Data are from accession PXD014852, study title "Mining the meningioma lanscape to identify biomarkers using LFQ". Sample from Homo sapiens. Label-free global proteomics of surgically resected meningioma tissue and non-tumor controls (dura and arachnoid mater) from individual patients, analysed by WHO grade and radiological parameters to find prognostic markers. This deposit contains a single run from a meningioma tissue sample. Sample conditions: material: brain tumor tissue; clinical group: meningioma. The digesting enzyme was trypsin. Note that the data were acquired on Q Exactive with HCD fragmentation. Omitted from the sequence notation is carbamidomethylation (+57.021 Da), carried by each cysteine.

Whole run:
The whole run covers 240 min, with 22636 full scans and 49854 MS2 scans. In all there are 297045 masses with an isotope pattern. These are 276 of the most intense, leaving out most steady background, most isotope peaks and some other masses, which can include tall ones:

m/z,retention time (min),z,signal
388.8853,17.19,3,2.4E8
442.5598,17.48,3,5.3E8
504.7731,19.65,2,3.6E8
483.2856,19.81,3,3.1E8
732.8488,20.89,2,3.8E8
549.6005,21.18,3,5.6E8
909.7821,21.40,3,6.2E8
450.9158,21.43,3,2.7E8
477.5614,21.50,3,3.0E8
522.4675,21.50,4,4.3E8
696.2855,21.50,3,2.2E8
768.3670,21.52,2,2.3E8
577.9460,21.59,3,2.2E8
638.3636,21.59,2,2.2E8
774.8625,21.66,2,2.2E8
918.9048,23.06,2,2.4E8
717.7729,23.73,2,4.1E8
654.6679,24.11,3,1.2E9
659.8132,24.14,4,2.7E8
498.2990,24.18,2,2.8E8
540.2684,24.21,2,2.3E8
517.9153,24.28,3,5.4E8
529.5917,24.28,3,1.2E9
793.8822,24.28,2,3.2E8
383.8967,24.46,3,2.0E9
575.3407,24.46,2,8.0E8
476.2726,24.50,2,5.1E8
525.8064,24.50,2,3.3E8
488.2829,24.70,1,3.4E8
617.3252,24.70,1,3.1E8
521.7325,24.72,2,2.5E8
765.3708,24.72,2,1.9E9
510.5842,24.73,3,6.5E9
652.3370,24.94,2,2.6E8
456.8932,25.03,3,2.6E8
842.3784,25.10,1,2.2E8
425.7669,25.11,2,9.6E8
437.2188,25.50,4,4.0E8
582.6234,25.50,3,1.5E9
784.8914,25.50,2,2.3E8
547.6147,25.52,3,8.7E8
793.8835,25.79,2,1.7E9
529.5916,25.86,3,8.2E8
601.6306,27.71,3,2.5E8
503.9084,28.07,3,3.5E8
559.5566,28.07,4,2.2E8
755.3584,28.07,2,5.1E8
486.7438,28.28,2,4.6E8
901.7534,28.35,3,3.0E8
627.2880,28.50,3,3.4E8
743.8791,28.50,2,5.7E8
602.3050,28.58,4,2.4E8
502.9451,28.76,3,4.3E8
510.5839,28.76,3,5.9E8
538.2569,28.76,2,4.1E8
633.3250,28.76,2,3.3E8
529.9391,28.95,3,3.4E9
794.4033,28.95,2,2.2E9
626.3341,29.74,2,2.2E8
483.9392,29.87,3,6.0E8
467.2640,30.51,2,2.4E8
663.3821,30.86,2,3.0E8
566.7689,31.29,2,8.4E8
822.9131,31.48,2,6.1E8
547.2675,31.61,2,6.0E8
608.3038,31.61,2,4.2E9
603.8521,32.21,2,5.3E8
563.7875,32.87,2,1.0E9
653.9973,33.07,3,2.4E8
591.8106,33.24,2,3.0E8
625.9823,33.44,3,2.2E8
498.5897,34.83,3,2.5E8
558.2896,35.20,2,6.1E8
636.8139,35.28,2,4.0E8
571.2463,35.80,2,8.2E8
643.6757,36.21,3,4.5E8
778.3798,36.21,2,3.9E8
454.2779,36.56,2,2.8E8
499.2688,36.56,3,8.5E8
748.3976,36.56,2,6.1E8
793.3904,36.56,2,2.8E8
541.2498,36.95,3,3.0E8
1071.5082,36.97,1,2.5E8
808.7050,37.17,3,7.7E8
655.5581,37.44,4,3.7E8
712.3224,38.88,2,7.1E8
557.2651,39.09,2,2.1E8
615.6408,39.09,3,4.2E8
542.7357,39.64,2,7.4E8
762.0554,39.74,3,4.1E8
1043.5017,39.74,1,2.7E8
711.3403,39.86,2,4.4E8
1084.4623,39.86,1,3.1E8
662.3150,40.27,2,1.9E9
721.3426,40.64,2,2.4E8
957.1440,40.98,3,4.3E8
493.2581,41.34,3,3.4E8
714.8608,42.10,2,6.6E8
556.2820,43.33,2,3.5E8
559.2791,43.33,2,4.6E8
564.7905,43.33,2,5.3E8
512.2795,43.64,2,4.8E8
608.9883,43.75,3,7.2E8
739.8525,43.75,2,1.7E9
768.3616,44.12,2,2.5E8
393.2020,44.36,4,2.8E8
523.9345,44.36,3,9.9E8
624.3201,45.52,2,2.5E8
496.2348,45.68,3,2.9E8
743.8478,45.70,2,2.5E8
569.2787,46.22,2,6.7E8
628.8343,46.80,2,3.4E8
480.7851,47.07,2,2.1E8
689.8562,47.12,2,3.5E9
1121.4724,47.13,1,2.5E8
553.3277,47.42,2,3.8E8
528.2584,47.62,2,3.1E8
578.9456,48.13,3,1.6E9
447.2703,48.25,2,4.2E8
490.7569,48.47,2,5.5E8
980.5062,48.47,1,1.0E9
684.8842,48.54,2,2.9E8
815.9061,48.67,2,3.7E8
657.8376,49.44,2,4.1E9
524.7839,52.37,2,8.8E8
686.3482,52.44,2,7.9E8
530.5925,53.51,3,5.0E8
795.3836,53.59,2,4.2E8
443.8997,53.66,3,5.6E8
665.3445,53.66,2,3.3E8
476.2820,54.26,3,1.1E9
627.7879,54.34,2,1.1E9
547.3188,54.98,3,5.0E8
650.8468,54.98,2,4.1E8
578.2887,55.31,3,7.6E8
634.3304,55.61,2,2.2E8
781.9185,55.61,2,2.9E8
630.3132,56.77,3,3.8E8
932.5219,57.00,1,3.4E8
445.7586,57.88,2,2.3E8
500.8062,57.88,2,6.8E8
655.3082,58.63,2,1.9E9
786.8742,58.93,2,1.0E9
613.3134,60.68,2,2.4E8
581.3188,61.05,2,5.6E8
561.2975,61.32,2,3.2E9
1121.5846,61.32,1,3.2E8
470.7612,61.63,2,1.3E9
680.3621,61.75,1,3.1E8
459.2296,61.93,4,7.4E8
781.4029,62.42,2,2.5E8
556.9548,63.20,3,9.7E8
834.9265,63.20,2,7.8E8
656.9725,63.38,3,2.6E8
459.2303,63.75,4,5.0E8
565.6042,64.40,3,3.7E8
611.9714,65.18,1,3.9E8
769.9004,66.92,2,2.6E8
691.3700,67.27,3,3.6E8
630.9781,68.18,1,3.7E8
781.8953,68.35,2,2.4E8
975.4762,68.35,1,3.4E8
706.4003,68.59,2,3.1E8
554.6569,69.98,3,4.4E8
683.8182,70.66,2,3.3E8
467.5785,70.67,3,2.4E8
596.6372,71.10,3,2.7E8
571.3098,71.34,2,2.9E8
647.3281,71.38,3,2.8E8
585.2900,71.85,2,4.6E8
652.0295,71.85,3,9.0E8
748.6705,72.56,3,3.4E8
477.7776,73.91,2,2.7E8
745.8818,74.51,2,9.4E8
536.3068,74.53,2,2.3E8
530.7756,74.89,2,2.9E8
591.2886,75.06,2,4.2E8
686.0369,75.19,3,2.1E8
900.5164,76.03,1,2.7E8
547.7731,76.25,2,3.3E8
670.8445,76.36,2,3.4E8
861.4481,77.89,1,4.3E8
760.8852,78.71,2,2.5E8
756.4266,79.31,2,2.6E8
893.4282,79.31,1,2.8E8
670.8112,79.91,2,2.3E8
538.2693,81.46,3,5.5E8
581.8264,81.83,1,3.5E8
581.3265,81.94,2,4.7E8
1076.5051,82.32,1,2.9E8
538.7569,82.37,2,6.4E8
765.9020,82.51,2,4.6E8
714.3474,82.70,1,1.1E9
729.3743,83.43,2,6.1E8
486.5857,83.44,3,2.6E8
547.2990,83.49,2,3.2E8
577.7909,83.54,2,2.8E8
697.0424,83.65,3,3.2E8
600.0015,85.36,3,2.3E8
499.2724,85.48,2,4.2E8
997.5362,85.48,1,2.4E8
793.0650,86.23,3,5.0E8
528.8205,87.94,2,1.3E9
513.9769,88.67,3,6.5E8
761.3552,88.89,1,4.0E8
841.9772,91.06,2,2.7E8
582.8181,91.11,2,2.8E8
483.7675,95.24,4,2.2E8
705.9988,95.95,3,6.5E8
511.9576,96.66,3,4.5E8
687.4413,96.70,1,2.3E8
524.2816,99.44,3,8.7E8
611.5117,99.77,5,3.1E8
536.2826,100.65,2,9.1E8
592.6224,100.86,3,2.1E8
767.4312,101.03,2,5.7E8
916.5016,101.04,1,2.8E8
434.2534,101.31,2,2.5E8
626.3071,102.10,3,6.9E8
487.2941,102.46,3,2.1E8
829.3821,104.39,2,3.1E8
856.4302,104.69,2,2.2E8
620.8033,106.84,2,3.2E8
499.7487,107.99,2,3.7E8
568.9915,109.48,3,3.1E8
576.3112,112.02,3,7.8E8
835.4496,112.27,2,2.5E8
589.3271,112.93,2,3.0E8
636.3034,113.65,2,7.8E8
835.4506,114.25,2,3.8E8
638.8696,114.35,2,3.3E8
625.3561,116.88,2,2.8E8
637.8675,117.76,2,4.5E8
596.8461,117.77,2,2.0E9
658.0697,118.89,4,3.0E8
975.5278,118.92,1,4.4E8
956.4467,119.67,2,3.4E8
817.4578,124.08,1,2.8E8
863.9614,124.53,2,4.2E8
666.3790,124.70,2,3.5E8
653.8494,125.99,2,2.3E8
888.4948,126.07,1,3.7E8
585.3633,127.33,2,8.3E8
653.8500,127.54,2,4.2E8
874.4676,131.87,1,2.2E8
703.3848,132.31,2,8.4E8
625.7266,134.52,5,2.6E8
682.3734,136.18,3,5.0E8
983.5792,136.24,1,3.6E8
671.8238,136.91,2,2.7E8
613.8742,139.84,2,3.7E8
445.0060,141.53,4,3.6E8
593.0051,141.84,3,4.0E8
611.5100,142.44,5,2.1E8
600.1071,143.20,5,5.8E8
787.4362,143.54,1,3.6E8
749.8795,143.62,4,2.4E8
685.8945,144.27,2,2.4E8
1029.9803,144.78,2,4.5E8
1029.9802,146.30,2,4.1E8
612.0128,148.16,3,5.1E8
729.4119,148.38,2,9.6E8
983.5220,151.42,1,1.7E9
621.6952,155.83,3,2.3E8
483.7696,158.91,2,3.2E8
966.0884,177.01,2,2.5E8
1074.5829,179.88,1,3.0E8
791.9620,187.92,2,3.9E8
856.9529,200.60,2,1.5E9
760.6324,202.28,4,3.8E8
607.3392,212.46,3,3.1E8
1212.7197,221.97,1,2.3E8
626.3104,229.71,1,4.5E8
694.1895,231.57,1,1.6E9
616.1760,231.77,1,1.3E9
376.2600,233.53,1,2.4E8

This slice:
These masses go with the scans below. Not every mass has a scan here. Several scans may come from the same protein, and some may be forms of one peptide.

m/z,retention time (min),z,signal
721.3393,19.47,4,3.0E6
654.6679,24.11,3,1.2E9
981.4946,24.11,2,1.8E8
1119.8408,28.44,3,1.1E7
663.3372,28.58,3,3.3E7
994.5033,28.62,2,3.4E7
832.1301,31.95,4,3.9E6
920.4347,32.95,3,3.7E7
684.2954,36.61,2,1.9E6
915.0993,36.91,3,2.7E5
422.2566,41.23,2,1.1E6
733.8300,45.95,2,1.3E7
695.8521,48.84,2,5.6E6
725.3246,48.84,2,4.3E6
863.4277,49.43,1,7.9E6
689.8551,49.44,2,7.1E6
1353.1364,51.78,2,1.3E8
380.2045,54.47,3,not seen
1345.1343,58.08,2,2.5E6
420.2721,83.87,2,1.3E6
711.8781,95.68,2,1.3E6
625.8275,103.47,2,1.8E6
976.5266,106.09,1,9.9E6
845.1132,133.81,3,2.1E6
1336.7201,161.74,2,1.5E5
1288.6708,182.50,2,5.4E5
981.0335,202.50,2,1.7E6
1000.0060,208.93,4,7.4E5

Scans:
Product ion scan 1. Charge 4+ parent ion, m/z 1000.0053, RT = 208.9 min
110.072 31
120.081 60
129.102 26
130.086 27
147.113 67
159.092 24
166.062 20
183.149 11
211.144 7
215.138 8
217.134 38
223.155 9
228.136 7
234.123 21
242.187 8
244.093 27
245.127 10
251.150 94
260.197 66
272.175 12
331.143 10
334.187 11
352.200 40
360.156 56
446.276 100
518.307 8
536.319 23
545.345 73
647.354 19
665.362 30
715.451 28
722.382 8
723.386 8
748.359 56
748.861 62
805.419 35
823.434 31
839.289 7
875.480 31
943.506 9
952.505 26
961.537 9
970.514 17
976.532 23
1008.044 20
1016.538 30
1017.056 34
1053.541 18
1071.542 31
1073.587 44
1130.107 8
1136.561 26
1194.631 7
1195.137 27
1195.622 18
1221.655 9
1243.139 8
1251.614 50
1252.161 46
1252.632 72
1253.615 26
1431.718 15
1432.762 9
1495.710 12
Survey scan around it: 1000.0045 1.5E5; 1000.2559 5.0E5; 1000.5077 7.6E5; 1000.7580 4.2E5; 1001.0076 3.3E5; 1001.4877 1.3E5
Assignments:
147.113 y1
260.197 y2
446.276 y3
545.345 y4
715.451 y6
875.480 y7
976.532 y8
1136.561 y9
1495.710 y12
748.359 y12²⁺
251.150 b2
352.200 b3
536.319 b5
665.362 b6
722.382 b7
823.434 b8
1071.542 b10
1016.538 b19²⁺
1130.107 b21²⁺
1194.631 b22²⁺
129.102 y1-H2O
130.086 y1-NH3
242.187 y2-H2O
334.187 b3-H2O
518.307 b5-H2O
647.354 b6-H2O
805.419 b8-H2O
1053.541 b10-H2O
943.506 b18-H2O²⁺
1008.044 b19-NH3²⁺
1243.139 b23-NH3²⁺
223.155 a2
183.149 int. PL-CO
211.144 int. PL
215.138 int. TL
217.134 int. PF-CO
228.136 int. IN
244.093 int. NE
245.127 int. PF
331.143 int. CGI
360.156 int. PFD
110.072 imm. H
120.081 imm. F
159.092 imm. W
748.861 y12²⁺ 13C
Top candidate: LHTLAEGTFTPLTALSHLQINENPFDCTCGIVWLK
Confidence: 99%
Not ruled out: none close
Protein: Immunoglobulin superfamily containing leucine-rich repeat protein (ISLR, O14498)

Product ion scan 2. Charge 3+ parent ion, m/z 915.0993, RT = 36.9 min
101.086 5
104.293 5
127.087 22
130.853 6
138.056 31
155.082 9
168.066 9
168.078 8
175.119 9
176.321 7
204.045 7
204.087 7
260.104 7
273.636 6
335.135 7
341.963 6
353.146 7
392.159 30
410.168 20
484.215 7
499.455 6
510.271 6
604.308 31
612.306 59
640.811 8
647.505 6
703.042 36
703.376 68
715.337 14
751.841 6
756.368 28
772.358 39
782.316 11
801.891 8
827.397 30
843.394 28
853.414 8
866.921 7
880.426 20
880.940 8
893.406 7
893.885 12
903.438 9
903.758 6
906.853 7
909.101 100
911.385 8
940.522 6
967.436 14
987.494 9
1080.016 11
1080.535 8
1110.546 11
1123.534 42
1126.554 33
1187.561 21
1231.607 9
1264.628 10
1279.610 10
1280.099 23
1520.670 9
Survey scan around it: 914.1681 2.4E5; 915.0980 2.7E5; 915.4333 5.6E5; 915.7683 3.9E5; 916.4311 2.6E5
Assignments:
175.119 y1
715.337 y7
772.358 y8
843.394 y9
1126.554 y12
612.306 y13²⁺
640.811 y14²⁺
880.426 y19²⁺
1080.016 y23²⁺
1123.534 y24²⁺
1187.561 y26²⁺
1279.610 y28²⁺
1520.670 b17
168.078 b2-H2O
353.146 b4-NH3
410.168 b5-NH3
967.436 b11-NH3
484.215 b11-NH3²⁺
751.841 b17-H2O²⁺
909.101 prec-H2O³⁺
127.087 int. GP-CO
155.082 int. GP
Top candidate: QGPSGASGERGPPGPMGPP[Oxidation]GLAGPP[Oxidation]GESGR
Confidence: 15%
Not ruled out: QGPSGASGERGPP[Oxidation]GPMGPPGLAGPP[Oxidation]GESGR 15%
These differ only in where the modification sits.
Protein: Collagen alpha-1(I) chain (COL1A1, P02452), if the peptide is right

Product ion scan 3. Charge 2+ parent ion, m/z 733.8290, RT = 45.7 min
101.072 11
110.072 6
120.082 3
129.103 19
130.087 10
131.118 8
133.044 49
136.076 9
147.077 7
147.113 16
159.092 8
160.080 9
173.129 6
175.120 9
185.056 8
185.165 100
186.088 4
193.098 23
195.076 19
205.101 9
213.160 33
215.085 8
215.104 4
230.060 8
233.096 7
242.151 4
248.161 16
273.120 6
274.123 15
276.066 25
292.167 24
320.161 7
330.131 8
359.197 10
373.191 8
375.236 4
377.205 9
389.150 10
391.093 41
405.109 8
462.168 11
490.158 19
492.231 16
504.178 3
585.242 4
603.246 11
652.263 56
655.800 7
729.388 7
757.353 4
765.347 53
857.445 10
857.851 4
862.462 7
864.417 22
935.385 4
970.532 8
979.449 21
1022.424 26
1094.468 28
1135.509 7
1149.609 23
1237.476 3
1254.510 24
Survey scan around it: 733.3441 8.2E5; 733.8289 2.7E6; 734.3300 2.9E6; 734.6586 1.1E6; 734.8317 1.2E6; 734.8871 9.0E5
Assignments:
147.113 y1
248.161 y2
377.205 y3
492.231 y4
652.263 y5
765.347 y6
864.417 y7
979.449 y8
1094.468 y9
1254.510 y10
213.160 b2
373.191 b3
603.246 b5
129.103 y1-H2O
130.087 y1-NH3
359.197 y3-H2O
1237.476 y10-NH3
185.165 a2
215.104 int. DV
274.123 int. LC
276.066 int. CD
330.131 int. DDV
389.150 int. LCD
391.093 int. CDD
405.109 int. CDE
490.158 int. CDDV
504.178 int. LCDD
133.044 imm. C(cam)
Top candidate: VLCDDVICDETK
Confidence: 99%
Not ruled out: none close
Protein: Collagen alpha-1(I) chain (COL1A1, P02452)

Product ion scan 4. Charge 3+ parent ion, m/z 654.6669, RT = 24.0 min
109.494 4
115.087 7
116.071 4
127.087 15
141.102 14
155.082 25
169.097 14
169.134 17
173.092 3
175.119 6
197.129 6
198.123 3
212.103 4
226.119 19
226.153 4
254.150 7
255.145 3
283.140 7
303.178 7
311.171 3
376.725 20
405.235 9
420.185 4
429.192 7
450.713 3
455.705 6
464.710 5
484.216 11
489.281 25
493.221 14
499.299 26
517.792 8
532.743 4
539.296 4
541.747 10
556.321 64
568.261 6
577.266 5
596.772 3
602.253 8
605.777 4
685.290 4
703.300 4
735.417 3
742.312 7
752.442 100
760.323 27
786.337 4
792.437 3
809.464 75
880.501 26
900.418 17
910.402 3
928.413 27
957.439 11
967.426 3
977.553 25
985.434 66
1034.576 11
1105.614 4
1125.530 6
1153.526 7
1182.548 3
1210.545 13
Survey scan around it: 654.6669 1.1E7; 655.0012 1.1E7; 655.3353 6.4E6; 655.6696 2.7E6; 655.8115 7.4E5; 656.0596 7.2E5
Assignments:
175.119 y1
303.178 y3
499.299 y5
556.321 y6
752.442 y8
376.725 y8²⁺
809.464 y9
405.235 y9²⁺
880.501 y10
977.553 y11
489.281 y11²⁺
1034.576 y12
517.792 y12²⁺
1105.614 y13
602.253 b6
703.300 b7
760.323 b8
429.192 b9²⁺
928.413 b10
464.710 b10²⁺
985.434 b11
493.221 b11²⁺
541.747 b12²⁺
1153.526 b13
577.266 b13²⁺
1210.545 b14
605.777 b14²⁺
539.296 y6-NH3
735.417 y8-NH3
792.437 y9-NH3
685.290 b7-H2O
742.312 b8-H2O
420.185 b9-H2O²⁺
910.402 b10-H2O
455.705 b10-H2O²⁺
967.426 b11-H2O
484.216 b11-H2O²⁺
532.743 b12-H2O²⁺
568.261 b13-H2O²⁺
596.772 b14-H2O²⁺
900.418 a10
957.439 a11
1125.530 a13
1182.548 a14
127.087 int. GP-CO
141.102 int. PA-CO
155.082 int. GP
169.097 int. PA
169.134 int. PV-CO
197.129 int. PV
226.119 int. GPA
254.150 int. GPV
283.140 int. GPAG
311.171 int. GPVG
Top candidate: SGDRGETGPAGPAGPVGPVGAR
Confidence: 99%
Not ruled out: none close
Protein: Collagen alpha-1(I) chain (COL1A1, P02452)

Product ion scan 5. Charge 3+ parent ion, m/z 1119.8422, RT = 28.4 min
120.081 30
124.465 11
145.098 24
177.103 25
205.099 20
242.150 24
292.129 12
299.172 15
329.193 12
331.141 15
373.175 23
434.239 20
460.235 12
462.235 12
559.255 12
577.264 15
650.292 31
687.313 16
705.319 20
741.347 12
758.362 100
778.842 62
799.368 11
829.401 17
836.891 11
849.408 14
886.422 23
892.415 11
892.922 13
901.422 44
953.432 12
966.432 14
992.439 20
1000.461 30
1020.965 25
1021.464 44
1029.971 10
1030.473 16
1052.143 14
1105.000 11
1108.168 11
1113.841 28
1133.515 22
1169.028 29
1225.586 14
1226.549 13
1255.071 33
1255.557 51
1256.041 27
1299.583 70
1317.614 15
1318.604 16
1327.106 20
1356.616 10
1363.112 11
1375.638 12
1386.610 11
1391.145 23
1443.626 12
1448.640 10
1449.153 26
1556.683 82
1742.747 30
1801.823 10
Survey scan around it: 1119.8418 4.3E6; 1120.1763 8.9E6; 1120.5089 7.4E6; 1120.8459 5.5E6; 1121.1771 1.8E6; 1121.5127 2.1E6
Assignments: nothing assigned
Top candidate: no reliable match

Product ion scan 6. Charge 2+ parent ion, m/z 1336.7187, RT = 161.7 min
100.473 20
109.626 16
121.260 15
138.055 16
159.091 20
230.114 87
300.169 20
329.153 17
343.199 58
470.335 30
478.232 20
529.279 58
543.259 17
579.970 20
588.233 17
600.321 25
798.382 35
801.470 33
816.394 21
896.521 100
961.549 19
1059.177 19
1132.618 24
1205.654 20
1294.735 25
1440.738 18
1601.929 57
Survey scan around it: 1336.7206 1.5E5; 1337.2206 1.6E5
Assignments:
470.335 y4
896.521 y8
1294.735 y12
1601.929 y15
801.470 y15²⁺
230.114 b2
343.199 b3
529.279 b4
600.321 b5
816.394 b7
798.382 b7-H2O
300.169 int. LW
159.091 imm. W
Top candidate: TQLWASEPGTPPLPTSLPSQNPILK
Confidence: 90%
Not ruled out: none close
Protein: Serrate RNA effector molecule homolog (SRRT, Q9BXP5)

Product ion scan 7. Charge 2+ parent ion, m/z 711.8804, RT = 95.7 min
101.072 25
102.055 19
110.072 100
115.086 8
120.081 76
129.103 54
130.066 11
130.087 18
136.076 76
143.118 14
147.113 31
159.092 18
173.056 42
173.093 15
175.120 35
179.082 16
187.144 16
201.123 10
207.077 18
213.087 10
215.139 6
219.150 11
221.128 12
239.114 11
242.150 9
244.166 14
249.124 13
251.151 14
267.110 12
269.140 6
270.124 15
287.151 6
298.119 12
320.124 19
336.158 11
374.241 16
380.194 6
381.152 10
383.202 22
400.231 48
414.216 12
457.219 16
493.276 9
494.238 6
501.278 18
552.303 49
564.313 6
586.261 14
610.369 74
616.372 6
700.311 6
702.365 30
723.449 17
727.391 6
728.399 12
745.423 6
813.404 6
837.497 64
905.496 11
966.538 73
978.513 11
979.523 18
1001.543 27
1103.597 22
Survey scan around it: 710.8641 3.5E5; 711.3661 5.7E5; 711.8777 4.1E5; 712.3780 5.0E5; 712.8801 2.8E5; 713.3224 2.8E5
Assignments:
175.120 y1
400.231 y3
610.369 y5
723.449 y6
837.497 y7
966.538 y8
1103.597 y9
552.303 y9²⁺
207.077 b1
457.219 b3
586.261 b4
700.311 b5
383.202 y3-NH3
179.082 a1
239.114 int. HE-CO
251.151 int. LH
267.110 int. HE
380.194 int. LHE
381.152 int. HEN
494.238 int. LHEN
101.072 imm. Q
102.055 imm. E
110.072 imm. H
136.076 imm. Y
Top candidate: [Carbamyl]-YLHENLPIPQR
Confidence: 90%
Not ruled out: none close
Protein: Delta-1-pyrroline-5-carboxylate synthase (ALDH18A1, P54886)

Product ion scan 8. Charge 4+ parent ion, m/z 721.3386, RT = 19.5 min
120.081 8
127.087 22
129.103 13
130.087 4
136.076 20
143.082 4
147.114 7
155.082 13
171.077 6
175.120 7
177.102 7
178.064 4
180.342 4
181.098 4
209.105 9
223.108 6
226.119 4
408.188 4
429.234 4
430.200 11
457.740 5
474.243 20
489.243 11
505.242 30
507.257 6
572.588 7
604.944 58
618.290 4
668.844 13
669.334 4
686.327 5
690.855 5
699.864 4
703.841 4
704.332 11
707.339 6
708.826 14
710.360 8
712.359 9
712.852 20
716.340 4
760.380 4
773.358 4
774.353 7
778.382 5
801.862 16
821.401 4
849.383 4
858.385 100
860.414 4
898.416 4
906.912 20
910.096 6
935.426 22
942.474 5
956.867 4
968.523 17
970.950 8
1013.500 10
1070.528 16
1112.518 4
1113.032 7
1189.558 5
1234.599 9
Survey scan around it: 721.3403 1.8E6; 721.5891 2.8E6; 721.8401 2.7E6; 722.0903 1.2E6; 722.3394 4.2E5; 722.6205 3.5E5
Assignments:
175.120 y1
489.243 y5
618.290 y6
430.200 y9²⁺
708.826 y15²⁺
773.358 y16²⁺
801.862 y17²⁺
910.096 y30³⁺
155.082 b2
127.087 a2
Top candidate: GPPGPMGPPGLAGPPGESGREGAP[Oxidation]GAEGSP[Oxidation]GR
Confidence: 35%
Not ruled out: none close
Protein: Collagen alpha-1(I) chain (COL1A1, P02452), if the peptide is right

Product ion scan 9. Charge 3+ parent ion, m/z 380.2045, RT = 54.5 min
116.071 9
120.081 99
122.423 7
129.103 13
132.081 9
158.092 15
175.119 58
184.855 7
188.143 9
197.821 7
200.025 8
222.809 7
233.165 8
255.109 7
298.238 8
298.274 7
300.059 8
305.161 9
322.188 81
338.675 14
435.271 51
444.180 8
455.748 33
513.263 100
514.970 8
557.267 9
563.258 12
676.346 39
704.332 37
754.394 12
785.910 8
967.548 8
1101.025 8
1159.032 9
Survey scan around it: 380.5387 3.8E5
Assignments:
175.119 y1
322.188 y2
435.271 y3
754.394 y6
455.748 y7²⁺
513.263 y8²⁺
557.267 b5
704.332 b6
158.092 y1-NH3
305.161 y2-NH3
676.346 a6
444.180 int. DRDG
120.081 imm. F
Top candidate: LDRDGFLFR
Confidence: 50%
Not ruled out: IDRDGFLFR 50%
Leucine and isoleucine cannot be told apart here.
Protein: BTB/POZ domain-containing protein KCTD12 (KCTD12, Q96CX2) (or a close relative)

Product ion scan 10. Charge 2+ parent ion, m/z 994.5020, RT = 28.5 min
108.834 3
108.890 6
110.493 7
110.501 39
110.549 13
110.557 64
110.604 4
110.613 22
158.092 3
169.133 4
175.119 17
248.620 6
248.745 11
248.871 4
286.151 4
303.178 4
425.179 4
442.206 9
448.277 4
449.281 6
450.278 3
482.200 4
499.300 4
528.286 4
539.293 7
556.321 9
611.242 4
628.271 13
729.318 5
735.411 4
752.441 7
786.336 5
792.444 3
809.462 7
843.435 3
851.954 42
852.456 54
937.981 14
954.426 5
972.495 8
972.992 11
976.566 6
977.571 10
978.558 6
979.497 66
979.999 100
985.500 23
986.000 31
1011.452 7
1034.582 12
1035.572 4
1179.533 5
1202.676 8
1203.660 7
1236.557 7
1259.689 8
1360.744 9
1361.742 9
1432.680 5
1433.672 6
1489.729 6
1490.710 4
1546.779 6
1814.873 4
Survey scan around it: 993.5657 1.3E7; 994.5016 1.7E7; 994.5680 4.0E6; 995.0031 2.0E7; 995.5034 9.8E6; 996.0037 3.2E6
Relative to scan 4, this peptide measures about 26.01 Da heavier. Recurring here: that scan's y1, y3, y5, y6, y8, y9, y11 and y12. Moved by the same mass: that scan's b6 to 628.271, b7 to 729.318, b8 to 786.336, b10 to 954.426, b11 to 1011.452.
Assignments:
175.119 y1
303.178 y3
499.300 y5
556.321 y6
752.441 y8
809.462 y9
977.571 y11
1034.582 y12
1202.676 y14
1259.689 y15
1360.744 y16
1546.779 y18
851.954 y19²⁺
937.981 y21²⁺
442.206 b4
628.271 b6
729.318 b7
786.336 b8
954.426 b10
1011.452 b11
1179.533 b13
1236.557 b14
1432.680 b16
1489.729 b17
158.092 y1-NH3
286.151 y3-NH3
539.293 y6-NH3
735.411 y8-NH3
792.444 y9-NH3
843.435 y19-NH3²⁺
425.179 b4-NH3
482.200 b5-NH3
611.242 b6-NH3
985.500 prec-H2O²⁺
986.000 prec-NH3²⁺
852.456 y19²⁺ 13C
1361.742 y16 13C
1433.672 b16 13C
Top candidate: [Delta:H(2)C(2)]-SGDRGETGPAGPAGPVGPVGAR
Confidence: 85%
Not ruled out: none close
Protein: Collagen alpha-1(I) chain (COL1A1, P02452)

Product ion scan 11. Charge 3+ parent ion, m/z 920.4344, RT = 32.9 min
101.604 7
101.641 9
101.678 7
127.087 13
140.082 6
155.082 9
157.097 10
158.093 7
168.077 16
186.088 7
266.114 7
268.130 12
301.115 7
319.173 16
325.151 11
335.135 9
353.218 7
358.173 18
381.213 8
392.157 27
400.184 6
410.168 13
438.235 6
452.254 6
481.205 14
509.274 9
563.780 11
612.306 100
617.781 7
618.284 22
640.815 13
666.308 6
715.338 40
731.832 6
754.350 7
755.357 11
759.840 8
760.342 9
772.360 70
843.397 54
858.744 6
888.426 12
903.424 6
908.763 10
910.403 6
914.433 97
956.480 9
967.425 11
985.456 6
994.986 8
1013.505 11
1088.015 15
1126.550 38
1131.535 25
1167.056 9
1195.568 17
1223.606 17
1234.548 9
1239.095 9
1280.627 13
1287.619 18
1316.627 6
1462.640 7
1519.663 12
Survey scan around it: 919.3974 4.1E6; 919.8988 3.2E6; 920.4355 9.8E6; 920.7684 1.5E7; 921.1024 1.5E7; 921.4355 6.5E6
Assignments:
319.173 y3
618.284 y6
715.338 y7
358.173 y7²⁺
772.360 y8
843.397 y9
956.480 y10
1013.505 y11
1126.550 y12
563.780 y12²⁺
1223.606 y13
612.306 y13²⁺
1280.627 y14
640.815 y14²⁺
888.426 y19²⁺
994.986 y21²⁺
1088.015 y23²⁺
1131.535 y24²⁺
1167.056 y25²⁺
1195.568 y26²⁺
858.744 y28³⁺
186.088 b2
754.350 y8-H2O
168.077 b2-H2O
266.114 b3-NH3
410.168 b5-NH3
481.205 b6-NH3
910.403 b10-NH3
967.425 b11-NH3
1234.548 b14-NH3
617.781 b14-NH3²⁺
666.308 b15-NH3²⁺
1462.640 b16-NH3
1519.663 b17-NH3
759.840 b17-H2O²⁺
760.342 b17-NH3²⁺
985.456 b22-H2O²⁺
158.093 a2
914.433 prec-H2O³⁺
127.087 int. GP-CO
155.082 int. GP
268.130 int. GPP[Oxidation]
325.151 int. GPP[Oxidation]G
381.213 int. PP[Oxidation]GL
400.184 int. PSGAS
452.254 int. PP[Oxidation]GLA
509.274 int. PP[Oxidation]GLAG
Top candidate: QGPSGASGERGPP[Oxidation]GPMGPP[Oxidation]GLAGPP[Oxidation]GESGR
Confidence: 70%
Not ruled out: none close
Protein: Collagen alpha-1(I) chain (COL1A1, P02452), if the peptide is right

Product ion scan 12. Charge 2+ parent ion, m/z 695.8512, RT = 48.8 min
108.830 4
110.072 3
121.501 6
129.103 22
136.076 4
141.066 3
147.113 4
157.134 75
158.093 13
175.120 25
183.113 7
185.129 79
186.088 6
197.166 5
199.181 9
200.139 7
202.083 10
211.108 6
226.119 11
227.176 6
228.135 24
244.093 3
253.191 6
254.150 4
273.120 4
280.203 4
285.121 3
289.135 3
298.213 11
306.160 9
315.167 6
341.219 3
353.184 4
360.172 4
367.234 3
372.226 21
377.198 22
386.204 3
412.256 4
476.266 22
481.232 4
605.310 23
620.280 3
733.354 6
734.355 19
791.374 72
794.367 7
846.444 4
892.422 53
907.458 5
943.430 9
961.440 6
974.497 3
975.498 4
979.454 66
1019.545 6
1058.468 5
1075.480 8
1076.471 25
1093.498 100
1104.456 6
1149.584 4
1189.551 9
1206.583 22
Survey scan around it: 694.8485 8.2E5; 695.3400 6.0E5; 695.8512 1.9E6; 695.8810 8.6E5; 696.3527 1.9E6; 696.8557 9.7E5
Assignments:
175.120 y1
306.160 y2
377.198 y3
476.266 y4
605.310 y5
734.355 y6
791.374 y7
892.422 y8
979.454 y9
1093.498 y10
1206.583 y11
185.129 b2
298.213 b3
412.256 b4
158.093 y1-NH3
289.135 y2-NH3
360.172 y3-NH3
961.440 y9-H2O
1075.480 y10-H2O
1076.471 y10-NH3
1189.551 y11-NH3
280.203 b3-H2O
157.134 a2
199.181 int. LI-CO
200.139 int. IN-CO
202.083 int. NS
227.176 int. LI
228.135 int. IN
315.167 int. INS
341.219 int. LIN
Top candidate: ALINSTGEEVAMR
Confidence: 99%
Not ruled out: none close
Protein: Prelamin-A/C (LMNA, P02545)

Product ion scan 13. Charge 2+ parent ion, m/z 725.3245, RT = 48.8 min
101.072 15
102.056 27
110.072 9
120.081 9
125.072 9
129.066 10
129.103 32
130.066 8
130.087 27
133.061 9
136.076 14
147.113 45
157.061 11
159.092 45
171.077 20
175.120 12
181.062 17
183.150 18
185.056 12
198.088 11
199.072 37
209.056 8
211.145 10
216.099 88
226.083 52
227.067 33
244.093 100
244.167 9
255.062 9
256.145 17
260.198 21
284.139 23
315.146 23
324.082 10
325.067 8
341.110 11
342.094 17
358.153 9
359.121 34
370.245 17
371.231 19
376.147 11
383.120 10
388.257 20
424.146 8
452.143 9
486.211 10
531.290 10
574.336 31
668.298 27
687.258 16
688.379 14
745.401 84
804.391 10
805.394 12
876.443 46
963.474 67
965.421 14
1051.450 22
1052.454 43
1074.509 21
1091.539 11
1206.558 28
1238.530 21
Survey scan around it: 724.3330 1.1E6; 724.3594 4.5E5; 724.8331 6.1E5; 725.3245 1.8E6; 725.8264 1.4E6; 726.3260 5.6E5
Assignments:
147.113 y1
260.198 y2
388.257 y3
574.336 y4
688.379 y5
745.401 y6
876.443 y7
963.474 y8
1091.539 y9
1206.558 y10
244.093 b2
359.121 b3
129.103 y1-H2O
130.087 y1-NH3
370.245 y3-H2O
371.231 y3-NH3
1074.509 y9-NH3
226.083 b2-H2O
227.067 b2-NH3
341.110 b3-H2O
342.094 b3-NH3
216.099 a2
315.146 int. WQ
358.153 int. GNW
486.211 int. GNWQ
101.072 imm. Q
102.056 imm. E
159.092 imm. W
Top candidate: NEDQSMGNWQIK
Confidence: 99%
Not ruled out: none close
Protein: Prelamin-A/C (LMNA, P02545)

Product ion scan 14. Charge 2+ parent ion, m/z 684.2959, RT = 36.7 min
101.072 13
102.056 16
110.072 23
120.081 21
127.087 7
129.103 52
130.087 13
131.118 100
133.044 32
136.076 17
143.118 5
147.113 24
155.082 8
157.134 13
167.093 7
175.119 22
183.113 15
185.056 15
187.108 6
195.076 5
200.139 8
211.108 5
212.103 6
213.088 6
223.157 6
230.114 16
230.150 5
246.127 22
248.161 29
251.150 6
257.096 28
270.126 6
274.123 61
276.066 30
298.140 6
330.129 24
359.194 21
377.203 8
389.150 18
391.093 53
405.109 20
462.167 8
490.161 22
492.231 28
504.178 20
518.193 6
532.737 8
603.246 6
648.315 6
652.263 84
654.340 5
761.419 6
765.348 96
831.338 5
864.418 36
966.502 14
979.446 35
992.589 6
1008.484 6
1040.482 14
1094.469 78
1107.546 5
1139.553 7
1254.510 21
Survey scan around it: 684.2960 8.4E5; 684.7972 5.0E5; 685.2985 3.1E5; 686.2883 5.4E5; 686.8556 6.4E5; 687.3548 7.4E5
Relative to scan 3, this peptide measures about 99.07 Da lighter. Recurring here: that scan's y3, y4, y5, y6, y7, y8, y9 and y10. Moved by the same mass: that scan's b3 to 274.123 (b2 here), b5 to 504.178 (b4 here).
Assignments:
147.113 y1
248.161 y2
377.203 y3
492.231 y4
652.263 y5
765.348 y6
864.418 y7
979.446 y8
1094.469 y9
1254.510 y10
274.123 b2
389.150 b3
504.178 b4
603.246 b5
129.103 y1-H2O
130.087 y1-NH3
230.150 y2-H2O
359.194 y3-H2O
246.127 a2
276.066 int. CD
330.129 int. DDV
391.093 int. CDD
405.109 int. CDE
490.161 int. CDDV
518.193 int. ICDE
102.056 imm. E
133.044 imm. C(cam)
Top candidate: LCDDVICDETK
Confidence: 99%
Not ruled out: none close
Protein: Collagen alpha-1(I) chain (COL1A1, P02452)

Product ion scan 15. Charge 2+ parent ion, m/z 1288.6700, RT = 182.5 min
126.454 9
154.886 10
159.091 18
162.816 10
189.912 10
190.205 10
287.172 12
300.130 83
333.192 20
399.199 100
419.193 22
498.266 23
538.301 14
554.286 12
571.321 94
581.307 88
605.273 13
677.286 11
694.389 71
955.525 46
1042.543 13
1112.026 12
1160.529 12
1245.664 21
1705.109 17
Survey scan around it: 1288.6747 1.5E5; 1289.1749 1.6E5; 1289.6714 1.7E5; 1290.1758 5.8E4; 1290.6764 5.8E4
Assignments:
333.192 y2
955.525 y8
300.130 b3
399.199 b4
498.266 b5
581.307 b6-H2O
694.389 b7-H2O
159.091 imm. W
Top candidate: [Carbamyl]-AGQVVTIWAAGAGATHSPPTDLVWK
Confidence: 40%
Not ruled out: none close
Protein: Prelamin-A/C (LMNA, P02545), if the peptide is right

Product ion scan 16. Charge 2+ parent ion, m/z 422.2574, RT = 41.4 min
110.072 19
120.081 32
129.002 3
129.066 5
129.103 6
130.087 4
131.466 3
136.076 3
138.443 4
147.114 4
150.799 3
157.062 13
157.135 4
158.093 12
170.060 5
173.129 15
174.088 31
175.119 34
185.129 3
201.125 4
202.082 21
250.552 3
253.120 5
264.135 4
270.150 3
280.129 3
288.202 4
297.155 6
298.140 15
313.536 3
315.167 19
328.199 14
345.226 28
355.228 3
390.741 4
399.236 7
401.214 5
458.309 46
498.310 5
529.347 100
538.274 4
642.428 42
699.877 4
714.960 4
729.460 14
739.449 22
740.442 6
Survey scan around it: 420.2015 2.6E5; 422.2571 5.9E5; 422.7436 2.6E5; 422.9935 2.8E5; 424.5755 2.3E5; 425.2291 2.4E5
Assignments:
175.119 y1
288.202 y2
345.226 y3
458.309 y4
529.347 y5
642.428 y6
729.460 y7
202.082 b2
315.167 b3
158.093 y1-NH3
328.199 y3-NH3
297.155 b3-H2O
298.140 b3-NH3
174.088 a2
157.135 int. LA-CO
173.129 int. SL-CO
185.129 int. LA
201.125 int. SL
Top candidate: NSLAIGLR
Confidence: 99%
Not ruled out: none close
Protein: Delta-1-pyrroline-5-carboxylate synthase (ALDH18A1, P54886)

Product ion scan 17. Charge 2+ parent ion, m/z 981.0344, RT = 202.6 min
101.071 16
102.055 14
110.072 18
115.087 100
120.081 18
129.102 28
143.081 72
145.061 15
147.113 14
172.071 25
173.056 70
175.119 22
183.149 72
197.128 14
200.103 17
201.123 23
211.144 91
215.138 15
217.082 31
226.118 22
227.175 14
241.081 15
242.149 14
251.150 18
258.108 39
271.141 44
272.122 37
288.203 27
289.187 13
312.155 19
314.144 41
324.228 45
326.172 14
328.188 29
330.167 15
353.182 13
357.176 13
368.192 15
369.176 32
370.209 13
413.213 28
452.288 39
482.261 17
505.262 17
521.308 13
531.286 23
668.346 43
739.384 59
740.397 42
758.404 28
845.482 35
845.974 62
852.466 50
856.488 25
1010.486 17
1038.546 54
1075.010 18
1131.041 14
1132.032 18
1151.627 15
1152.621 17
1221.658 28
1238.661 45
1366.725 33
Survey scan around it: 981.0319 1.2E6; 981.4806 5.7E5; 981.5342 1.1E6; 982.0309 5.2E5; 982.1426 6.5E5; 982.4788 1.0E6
Assignments:
175.119 y1
288.203 y2
531.286 y4
668.346 y5
739.384 y6
852.466 y7
1038.546 y8
1151.627 y9
1238.661 y10
1366.725 y11
845.482 y14²⁺
173.056 b1
272.122 b2
369.176 b3
482.261 b4
145.061 a1
324.228 int. PLL
357.176 int. NEI
452.288 int. PLLQ
101.071 imm. Q
102.055 imm. E
110.072 imm. H
1152.621 y9 13C
Top candidate: [Carbamyl]-EVPLLQSLWLAHNEIR
Confidence: 90%
Not ruled out: none close
Protein: Immunoglobulin superfamily containing leucine-rich repeat protein (ISLR, O14498)

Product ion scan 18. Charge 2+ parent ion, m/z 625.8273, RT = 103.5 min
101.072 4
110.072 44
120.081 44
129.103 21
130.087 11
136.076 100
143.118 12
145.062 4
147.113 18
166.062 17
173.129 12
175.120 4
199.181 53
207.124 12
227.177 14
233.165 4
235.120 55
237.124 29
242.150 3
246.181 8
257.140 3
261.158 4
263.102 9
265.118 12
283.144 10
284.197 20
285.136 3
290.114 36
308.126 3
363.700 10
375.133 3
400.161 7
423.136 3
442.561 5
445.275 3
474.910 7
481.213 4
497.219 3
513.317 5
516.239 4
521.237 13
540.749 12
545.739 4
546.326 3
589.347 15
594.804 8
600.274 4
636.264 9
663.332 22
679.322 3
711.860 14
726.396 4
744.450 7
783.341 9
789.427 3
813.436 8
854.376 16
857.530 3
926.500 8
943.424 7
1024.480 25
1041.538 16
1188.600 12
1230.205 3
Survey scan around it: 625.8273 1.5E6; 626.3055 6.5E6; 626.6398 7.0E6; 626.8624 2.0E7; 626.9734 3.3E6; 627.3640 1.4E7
Assignments:
147.113 y1
521.237 y4
636.264 y5
783.341 y6
854.376 y7
1024.480 y9
227.177 b2
284.197 b3
129.103 y1-H2O
130.087 y1-NH3
199.181 a2
242.150 int. GLA
375.133 int. DCV
423.136 int. FDC
120.081 imm. F
Top candidate: IIGLAFDCVDK
Confidence: 98%
Not ruled out: none close
Protein: Nidogen-1 (NID1, P14543)

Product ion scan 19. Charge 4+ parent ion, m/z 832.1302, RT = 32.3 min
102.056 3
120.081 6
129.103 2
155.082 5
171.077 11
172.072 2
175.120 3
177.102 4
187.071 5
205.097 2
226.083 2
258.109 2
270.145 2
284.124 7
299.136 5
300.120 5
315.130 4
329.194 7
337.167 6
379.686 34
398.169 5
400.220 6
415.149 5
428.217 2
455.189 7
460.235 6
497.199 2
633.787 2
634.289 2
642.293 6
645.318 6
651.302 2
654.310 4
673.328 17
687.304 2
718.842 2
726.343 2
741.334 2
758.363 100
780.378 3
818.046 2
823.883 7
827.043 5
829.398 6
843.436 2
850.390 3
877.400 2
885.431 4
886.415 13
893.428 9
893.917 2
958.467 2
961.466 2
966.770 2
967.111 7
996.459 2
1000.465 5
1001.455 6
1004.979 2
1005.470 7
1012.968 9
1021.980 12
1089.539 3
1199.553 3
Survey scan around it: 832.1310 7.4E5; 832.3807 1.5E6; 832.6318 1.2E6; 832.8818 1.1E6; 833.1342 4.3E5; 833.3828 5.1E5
Assignments:
175.120 y1
329.194 y3
460.235 y4
645.318 y6
758.363 y7
379.686 y7²⁺
829.398 y8
886.415 y9
1000.465 y10
642.293 y13²⁺
1012.968 y21²⁺
205.097 b2
634.289 b7
1005.470 b11
651.302 b15²⁺
893.428 b20²⁺
1021.980 b23²⁺
741.334 y7-NH3
633.787 y13-NH3²⁺
687.304 b8-H2O
177.102 a2
155.082 int. GP
171.077 int. GP[Oxidation]
172.072 int. NG
187.071 int. DA
258.109 int. P[Oxidation]GS
284.124 int. PGE
299.136 int. P[Oxidation]GQ
300.120 int. GEP[Oxidation]
398.169 int. PGEN
428.217 int. P[Oxidation]KGE
455.189 int. PGENG
102.056 imm. E
120.081 imm. F
Top candidate: GFSGLDGAKGDAGPAGP[Oxidation]KGEP[Oxidation]GSPGENGAP[Oxidation]GQMGPR
Confidence: 25%
Not ruled out: GFSGLDGAKGDAGPAGPKGEP[Oxidation]GSP[Oxidation]GENGAP[Oxidation]GQMGPR 5%; GFSGLDGAKGDAGP[Oxidation]AGPKGEP[Oxidation]GSPGENGAP[Oxidation]GQMGPR 5%
These differ only in where the modification sits.
Protein: Collagen alpha-1(I) chain (COL1A1, P02452), if the peptide is right

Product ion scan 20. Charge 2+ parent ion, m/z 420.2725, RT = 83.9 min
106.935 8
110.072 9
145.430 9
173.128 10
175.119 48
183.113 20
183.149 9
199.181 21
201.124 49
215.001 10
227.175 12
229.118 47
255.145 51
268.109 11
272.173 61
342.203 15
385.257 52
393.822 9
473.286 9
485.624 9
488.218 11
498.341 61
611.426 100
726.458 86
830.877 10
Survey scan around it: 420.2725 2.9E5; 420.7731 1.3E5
Assignments:
175.119 y1
272.173 y2
385.257 y3
498.341 y4
611.426 y5
726.458 y6
229.118 b2
342.203 b3
255.145 y2-NH3
201.124 a2
199.181 int. LI-CO
227.175 int. LI
Top candidate: IDLIIPR
Confidence: 99%
Not ruled out: none close
Protein: Delta-1-pyrroline-5-carboxylate synthase (ALDH18A1, P54886)

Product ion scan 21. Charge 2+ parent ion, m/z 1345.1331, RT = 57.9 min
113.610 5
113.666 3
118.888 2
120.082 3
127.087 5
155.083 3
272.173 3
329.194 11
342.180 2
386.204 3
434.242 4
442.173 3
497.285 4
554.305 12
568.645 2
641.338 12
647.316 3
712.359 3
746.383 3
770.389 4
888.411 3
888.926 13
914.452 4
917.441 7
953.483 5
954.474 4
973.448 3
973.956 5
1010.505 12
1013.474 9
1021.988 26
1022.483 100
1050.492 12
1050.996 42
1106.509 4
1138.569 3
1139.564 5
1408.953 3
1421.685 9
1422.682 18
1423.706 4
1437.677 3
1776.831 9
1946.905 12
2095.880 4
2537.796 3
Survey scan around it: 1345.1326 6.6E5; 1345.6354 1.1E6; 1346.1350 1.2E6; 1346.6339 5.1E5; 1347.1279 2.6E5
Assignments:
272.173 y2
329.194 y3
497.285 y5
554.305 y6
641.338 y7
953.483 y11
1010.505 y12
1138.569 y13
1421.685 y16
888.411 y20²⁺
973.448 y22²⁺
1021.988 y23²⁺
1050.492 y24²⁺
647.316 b7
914.452 b10
1422.682 b16
1013.474 y23-NH3²⁺
386.204 int. SGLQ
120.082 imm. F
973.956 y22²⁺ 13C
Top candidate: GFSGLQGPP[Oxidation]GPP[Oxidation]GSPGEQGPSGASGPAGPR
Confidence: 20%
Not ruled out: GFSGLQGPP[Oxidation]GPPGSP[Oxidation]GEQGPSGASGPAGPR 15%
These differ only in where the modification sits.
Protein: Collagen alpha-1(I) chain (COL1A1, P02452), if the peptide is right

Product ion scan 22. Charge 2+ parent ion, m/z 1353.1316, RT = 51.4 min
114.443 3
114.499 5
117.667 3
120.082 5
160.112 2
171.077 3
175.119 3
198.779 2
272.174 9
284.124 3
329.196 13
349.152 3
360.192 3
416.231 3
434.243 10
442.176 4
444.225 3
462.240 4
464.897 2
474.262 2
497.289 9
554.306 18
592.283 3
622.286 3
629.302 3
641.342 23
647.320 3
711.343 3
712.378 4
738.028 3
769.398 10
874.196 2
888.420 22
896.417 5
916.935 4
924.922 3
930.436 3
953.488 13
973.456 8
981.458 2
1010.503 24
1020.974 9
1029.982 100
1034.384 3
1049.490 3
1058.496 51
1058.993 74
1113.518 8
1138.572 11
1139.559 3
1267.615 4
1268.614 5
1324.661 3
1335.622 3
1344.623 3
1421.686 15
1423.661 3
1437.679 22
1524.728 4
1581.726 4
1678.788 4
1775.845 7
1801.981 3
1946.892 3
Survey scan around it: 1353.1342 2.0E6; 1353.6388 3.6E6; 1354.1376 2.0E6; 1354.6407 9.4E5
Assignments:
175.119 y1
272.174 y2
329.196 y3
497.289 y5
554.306 y6
641.342 y7
712.378 y8
769.398 y9
953.488 y11
1010.503 y12
1138.572 y13
1267.615 y14
1437.679 y16
1524.728 y17
1581.726 y18
1678.788 y19
1775.845 y20
888.420 y20²⁺
916.935 y21²⁺
973.456 y22²⁺
1029.982 y23²⁺
1058.496 y24²⁺
349.152 b4
462.240 b5
647.320 b7
930.436 b10
1268.614 b14
1020.974 y23-H2O²⁺
1049.490 y24-H2O²⁺
1113.518 y25-H2O²⁺
444.225 b5-H2O
629.302 b7-H2O
434.243 a5
1344.623 prec-NH3²⁺
171.077 int. GP[Oxidation]
284.124 int. GP[Oxidation]P[Oxidation]
120.082 imm. F
1058.993 y24²⁺ 13C
Top candidate: GFSGLQGP[Oxidation]P[Oxidation]GPPGSP[Oxidation]GEQGPSGASGPAGPR
Confidence: 70%
Not ruled out: none close
Protein: Collagen alpha-1(I) chain (COL1A1, P02452), if the peptide is right

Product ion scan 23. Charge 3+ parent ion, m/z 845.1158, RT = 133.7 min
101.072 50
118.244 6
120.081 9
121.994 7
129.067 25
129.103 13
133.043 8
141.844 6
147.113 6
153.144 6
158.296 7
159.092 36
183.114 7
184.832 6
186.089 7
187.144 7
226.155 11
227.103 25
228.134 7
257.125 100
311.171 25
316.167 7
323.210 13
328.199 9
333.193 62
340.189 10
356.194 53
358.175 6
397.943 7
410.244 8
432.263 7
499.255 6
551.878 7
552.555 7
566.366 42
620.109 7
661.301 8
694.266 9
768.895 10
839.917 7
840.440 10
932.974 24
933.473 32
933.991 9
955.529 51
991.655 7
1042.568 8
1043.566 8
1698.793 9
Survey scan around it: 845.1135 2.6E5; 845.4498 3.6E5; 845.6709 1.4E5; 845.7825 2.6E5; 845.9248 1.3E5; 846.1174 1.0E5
Assignments:
147.113 y1
333.193 y2
432.263 y3
955.529 y8
1042.568 y9
768.895 y15²⁺
932.974 y18²⁺
129.067 b2
257.125 b3
356.194 b4
129.103 y1-H2O
316.167 y2-NH3
101.072 a2
328.199 a4
186.089 int. GQ
228.134 int. QV
159.092 imm. W
933.473 y18²⁺ 13C
1043.566 y9 13C
Top candidate: AGQVVTIWAAGAGATHSPPTDLVWK
Confidence: 90%
Not ruled out: none close
Protein: Prelamin-A/C (LMNA, P02545)

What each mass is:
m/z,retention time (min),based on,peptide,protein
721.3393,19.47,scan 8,GPPGPMGPPGLAGPPGESGREGAP[Oxidation]GAEGSP[Oxidation]GR (only a guess),"COL1A1, if the peptide is right"
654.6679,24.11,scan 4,SGDRGETGPAGPAGPVGPVGAR,COL1A1
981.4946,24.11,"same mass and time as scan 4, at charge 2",SGDRGETGPAGPAGPVGPVGAR,COL1A1
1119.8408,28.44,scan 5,no label,-
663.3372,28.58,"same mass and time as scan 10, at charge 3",[Delta:H(2)C(2)]-SGDRGETGPAGPAGPVGPVGAR,COL1A1
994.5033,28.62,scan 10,[Delta:H(2)C(2)]-SGDRGETGPAGPAGPVGPVGAR,COL1A1
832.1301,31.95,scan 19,GFSGLDGAKGDAGPAGP[Oxidation]KGEP[Oxidation]GSPGENGAP[Oxidation]GQMGPR (only a guess),"COL1A1, if the peptide is right"
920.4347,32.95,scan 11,QGPSGASGERGPP[Oxidation]GPMGPP[Oxidation]GLAGPP[Oxidation]GESGR (uncertain),"COL1A1, if the peptide is right"
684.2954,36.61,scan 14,LCDDVICDETK,COL1A1
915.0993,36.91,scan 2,QGPSGASGERGPPGPMGPP[Oxidation]GLAGPP[Oxidation]GESGR (only a guess),"COL1A1, if the peptide is right"
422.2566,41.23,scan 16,NSLAIGLR,ALDH18A1
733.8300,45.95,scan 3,VLCDDVICDETK,COL1A1
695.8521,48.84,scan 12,ALINSTGEEVAMR,LMNA
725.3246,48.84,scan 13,NEDQSMGNWQIK,LMNA
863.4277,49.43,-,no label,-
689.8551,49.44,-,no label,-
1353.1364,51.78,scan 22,GFSGLQGP[Oxidation]P[Oxidation]GPPGSP[Oxidation]GEQGPSGASGPAGPR (uncertain),"COL1A1, if the peptide is right"
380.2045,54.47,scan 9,LDRDGFLFR (I or L uncertain),KCTD12 (or a close relative)
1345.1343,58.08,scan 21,GFSGLQGPP[Oxidation]GPP[Oxidation]GSPGEQGPSGASGPAGPR (only a guess),"COL1A1, if the peptide is right"
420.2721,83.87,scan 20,IDLIIPR,ALDH18A1
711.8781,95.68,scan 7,[Carbamyl]-YLHENLPIPQR,ALDH18A1
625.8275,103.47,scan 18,IIGLAFDCVDK,NID1
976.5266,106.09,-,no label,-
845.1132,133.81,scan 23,AGQVVTIWAAGAGATHSPPTDLVWK,LMNA
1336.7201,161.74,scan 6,TQLWASEPGTPPLPTSLPSQNPILK,SRRT
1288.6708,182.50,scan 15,[Carbamyl]-AGQVVTIWAAGAGATHSPPTDLVWK (only a guess),"LMNA, if the peptide is right"
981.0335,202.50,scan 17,[Carbamyl]-EVPLLQSLWLAHNEIR,ISLR
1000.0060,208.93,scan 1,LHTLAEGTFTPLTALSHLQINENPFDCTCGIVWLK,ISLR

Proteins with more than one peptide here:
- Scans 1 and 17: 2 peptides of Immunoglobulin superfamily containing leucine-rich repeat protein (ISLR, O14498). These scans cover residues 72-87 and 158-192 of its 428 residues.
- Scans 3, 4, 10 and 14: 3 peptides of Collagen alpha-1(I) chain (COL1A1, P02452). These scans cover residues 68-79 and 1063-1084 of its 1464 residues. Scans 2, 8, 11, 19, 21 and 22 may belong here too.
- Scans 7, 16 and 20: 3 peptides of Delta-1-pyrroline-5-carboxylate synthase (ALDH18A1, P54886). These scans cover residues 434-441, 552-558 and 782-792 of its 795 residues.
- Scans 12, 13 and 23: 3 peptides of Prelamin-A/C (LMNA, P02545). These scans cover residues 459-470, 491-515 and 529-541 of its 664 residues. Scan 15 may belong here too.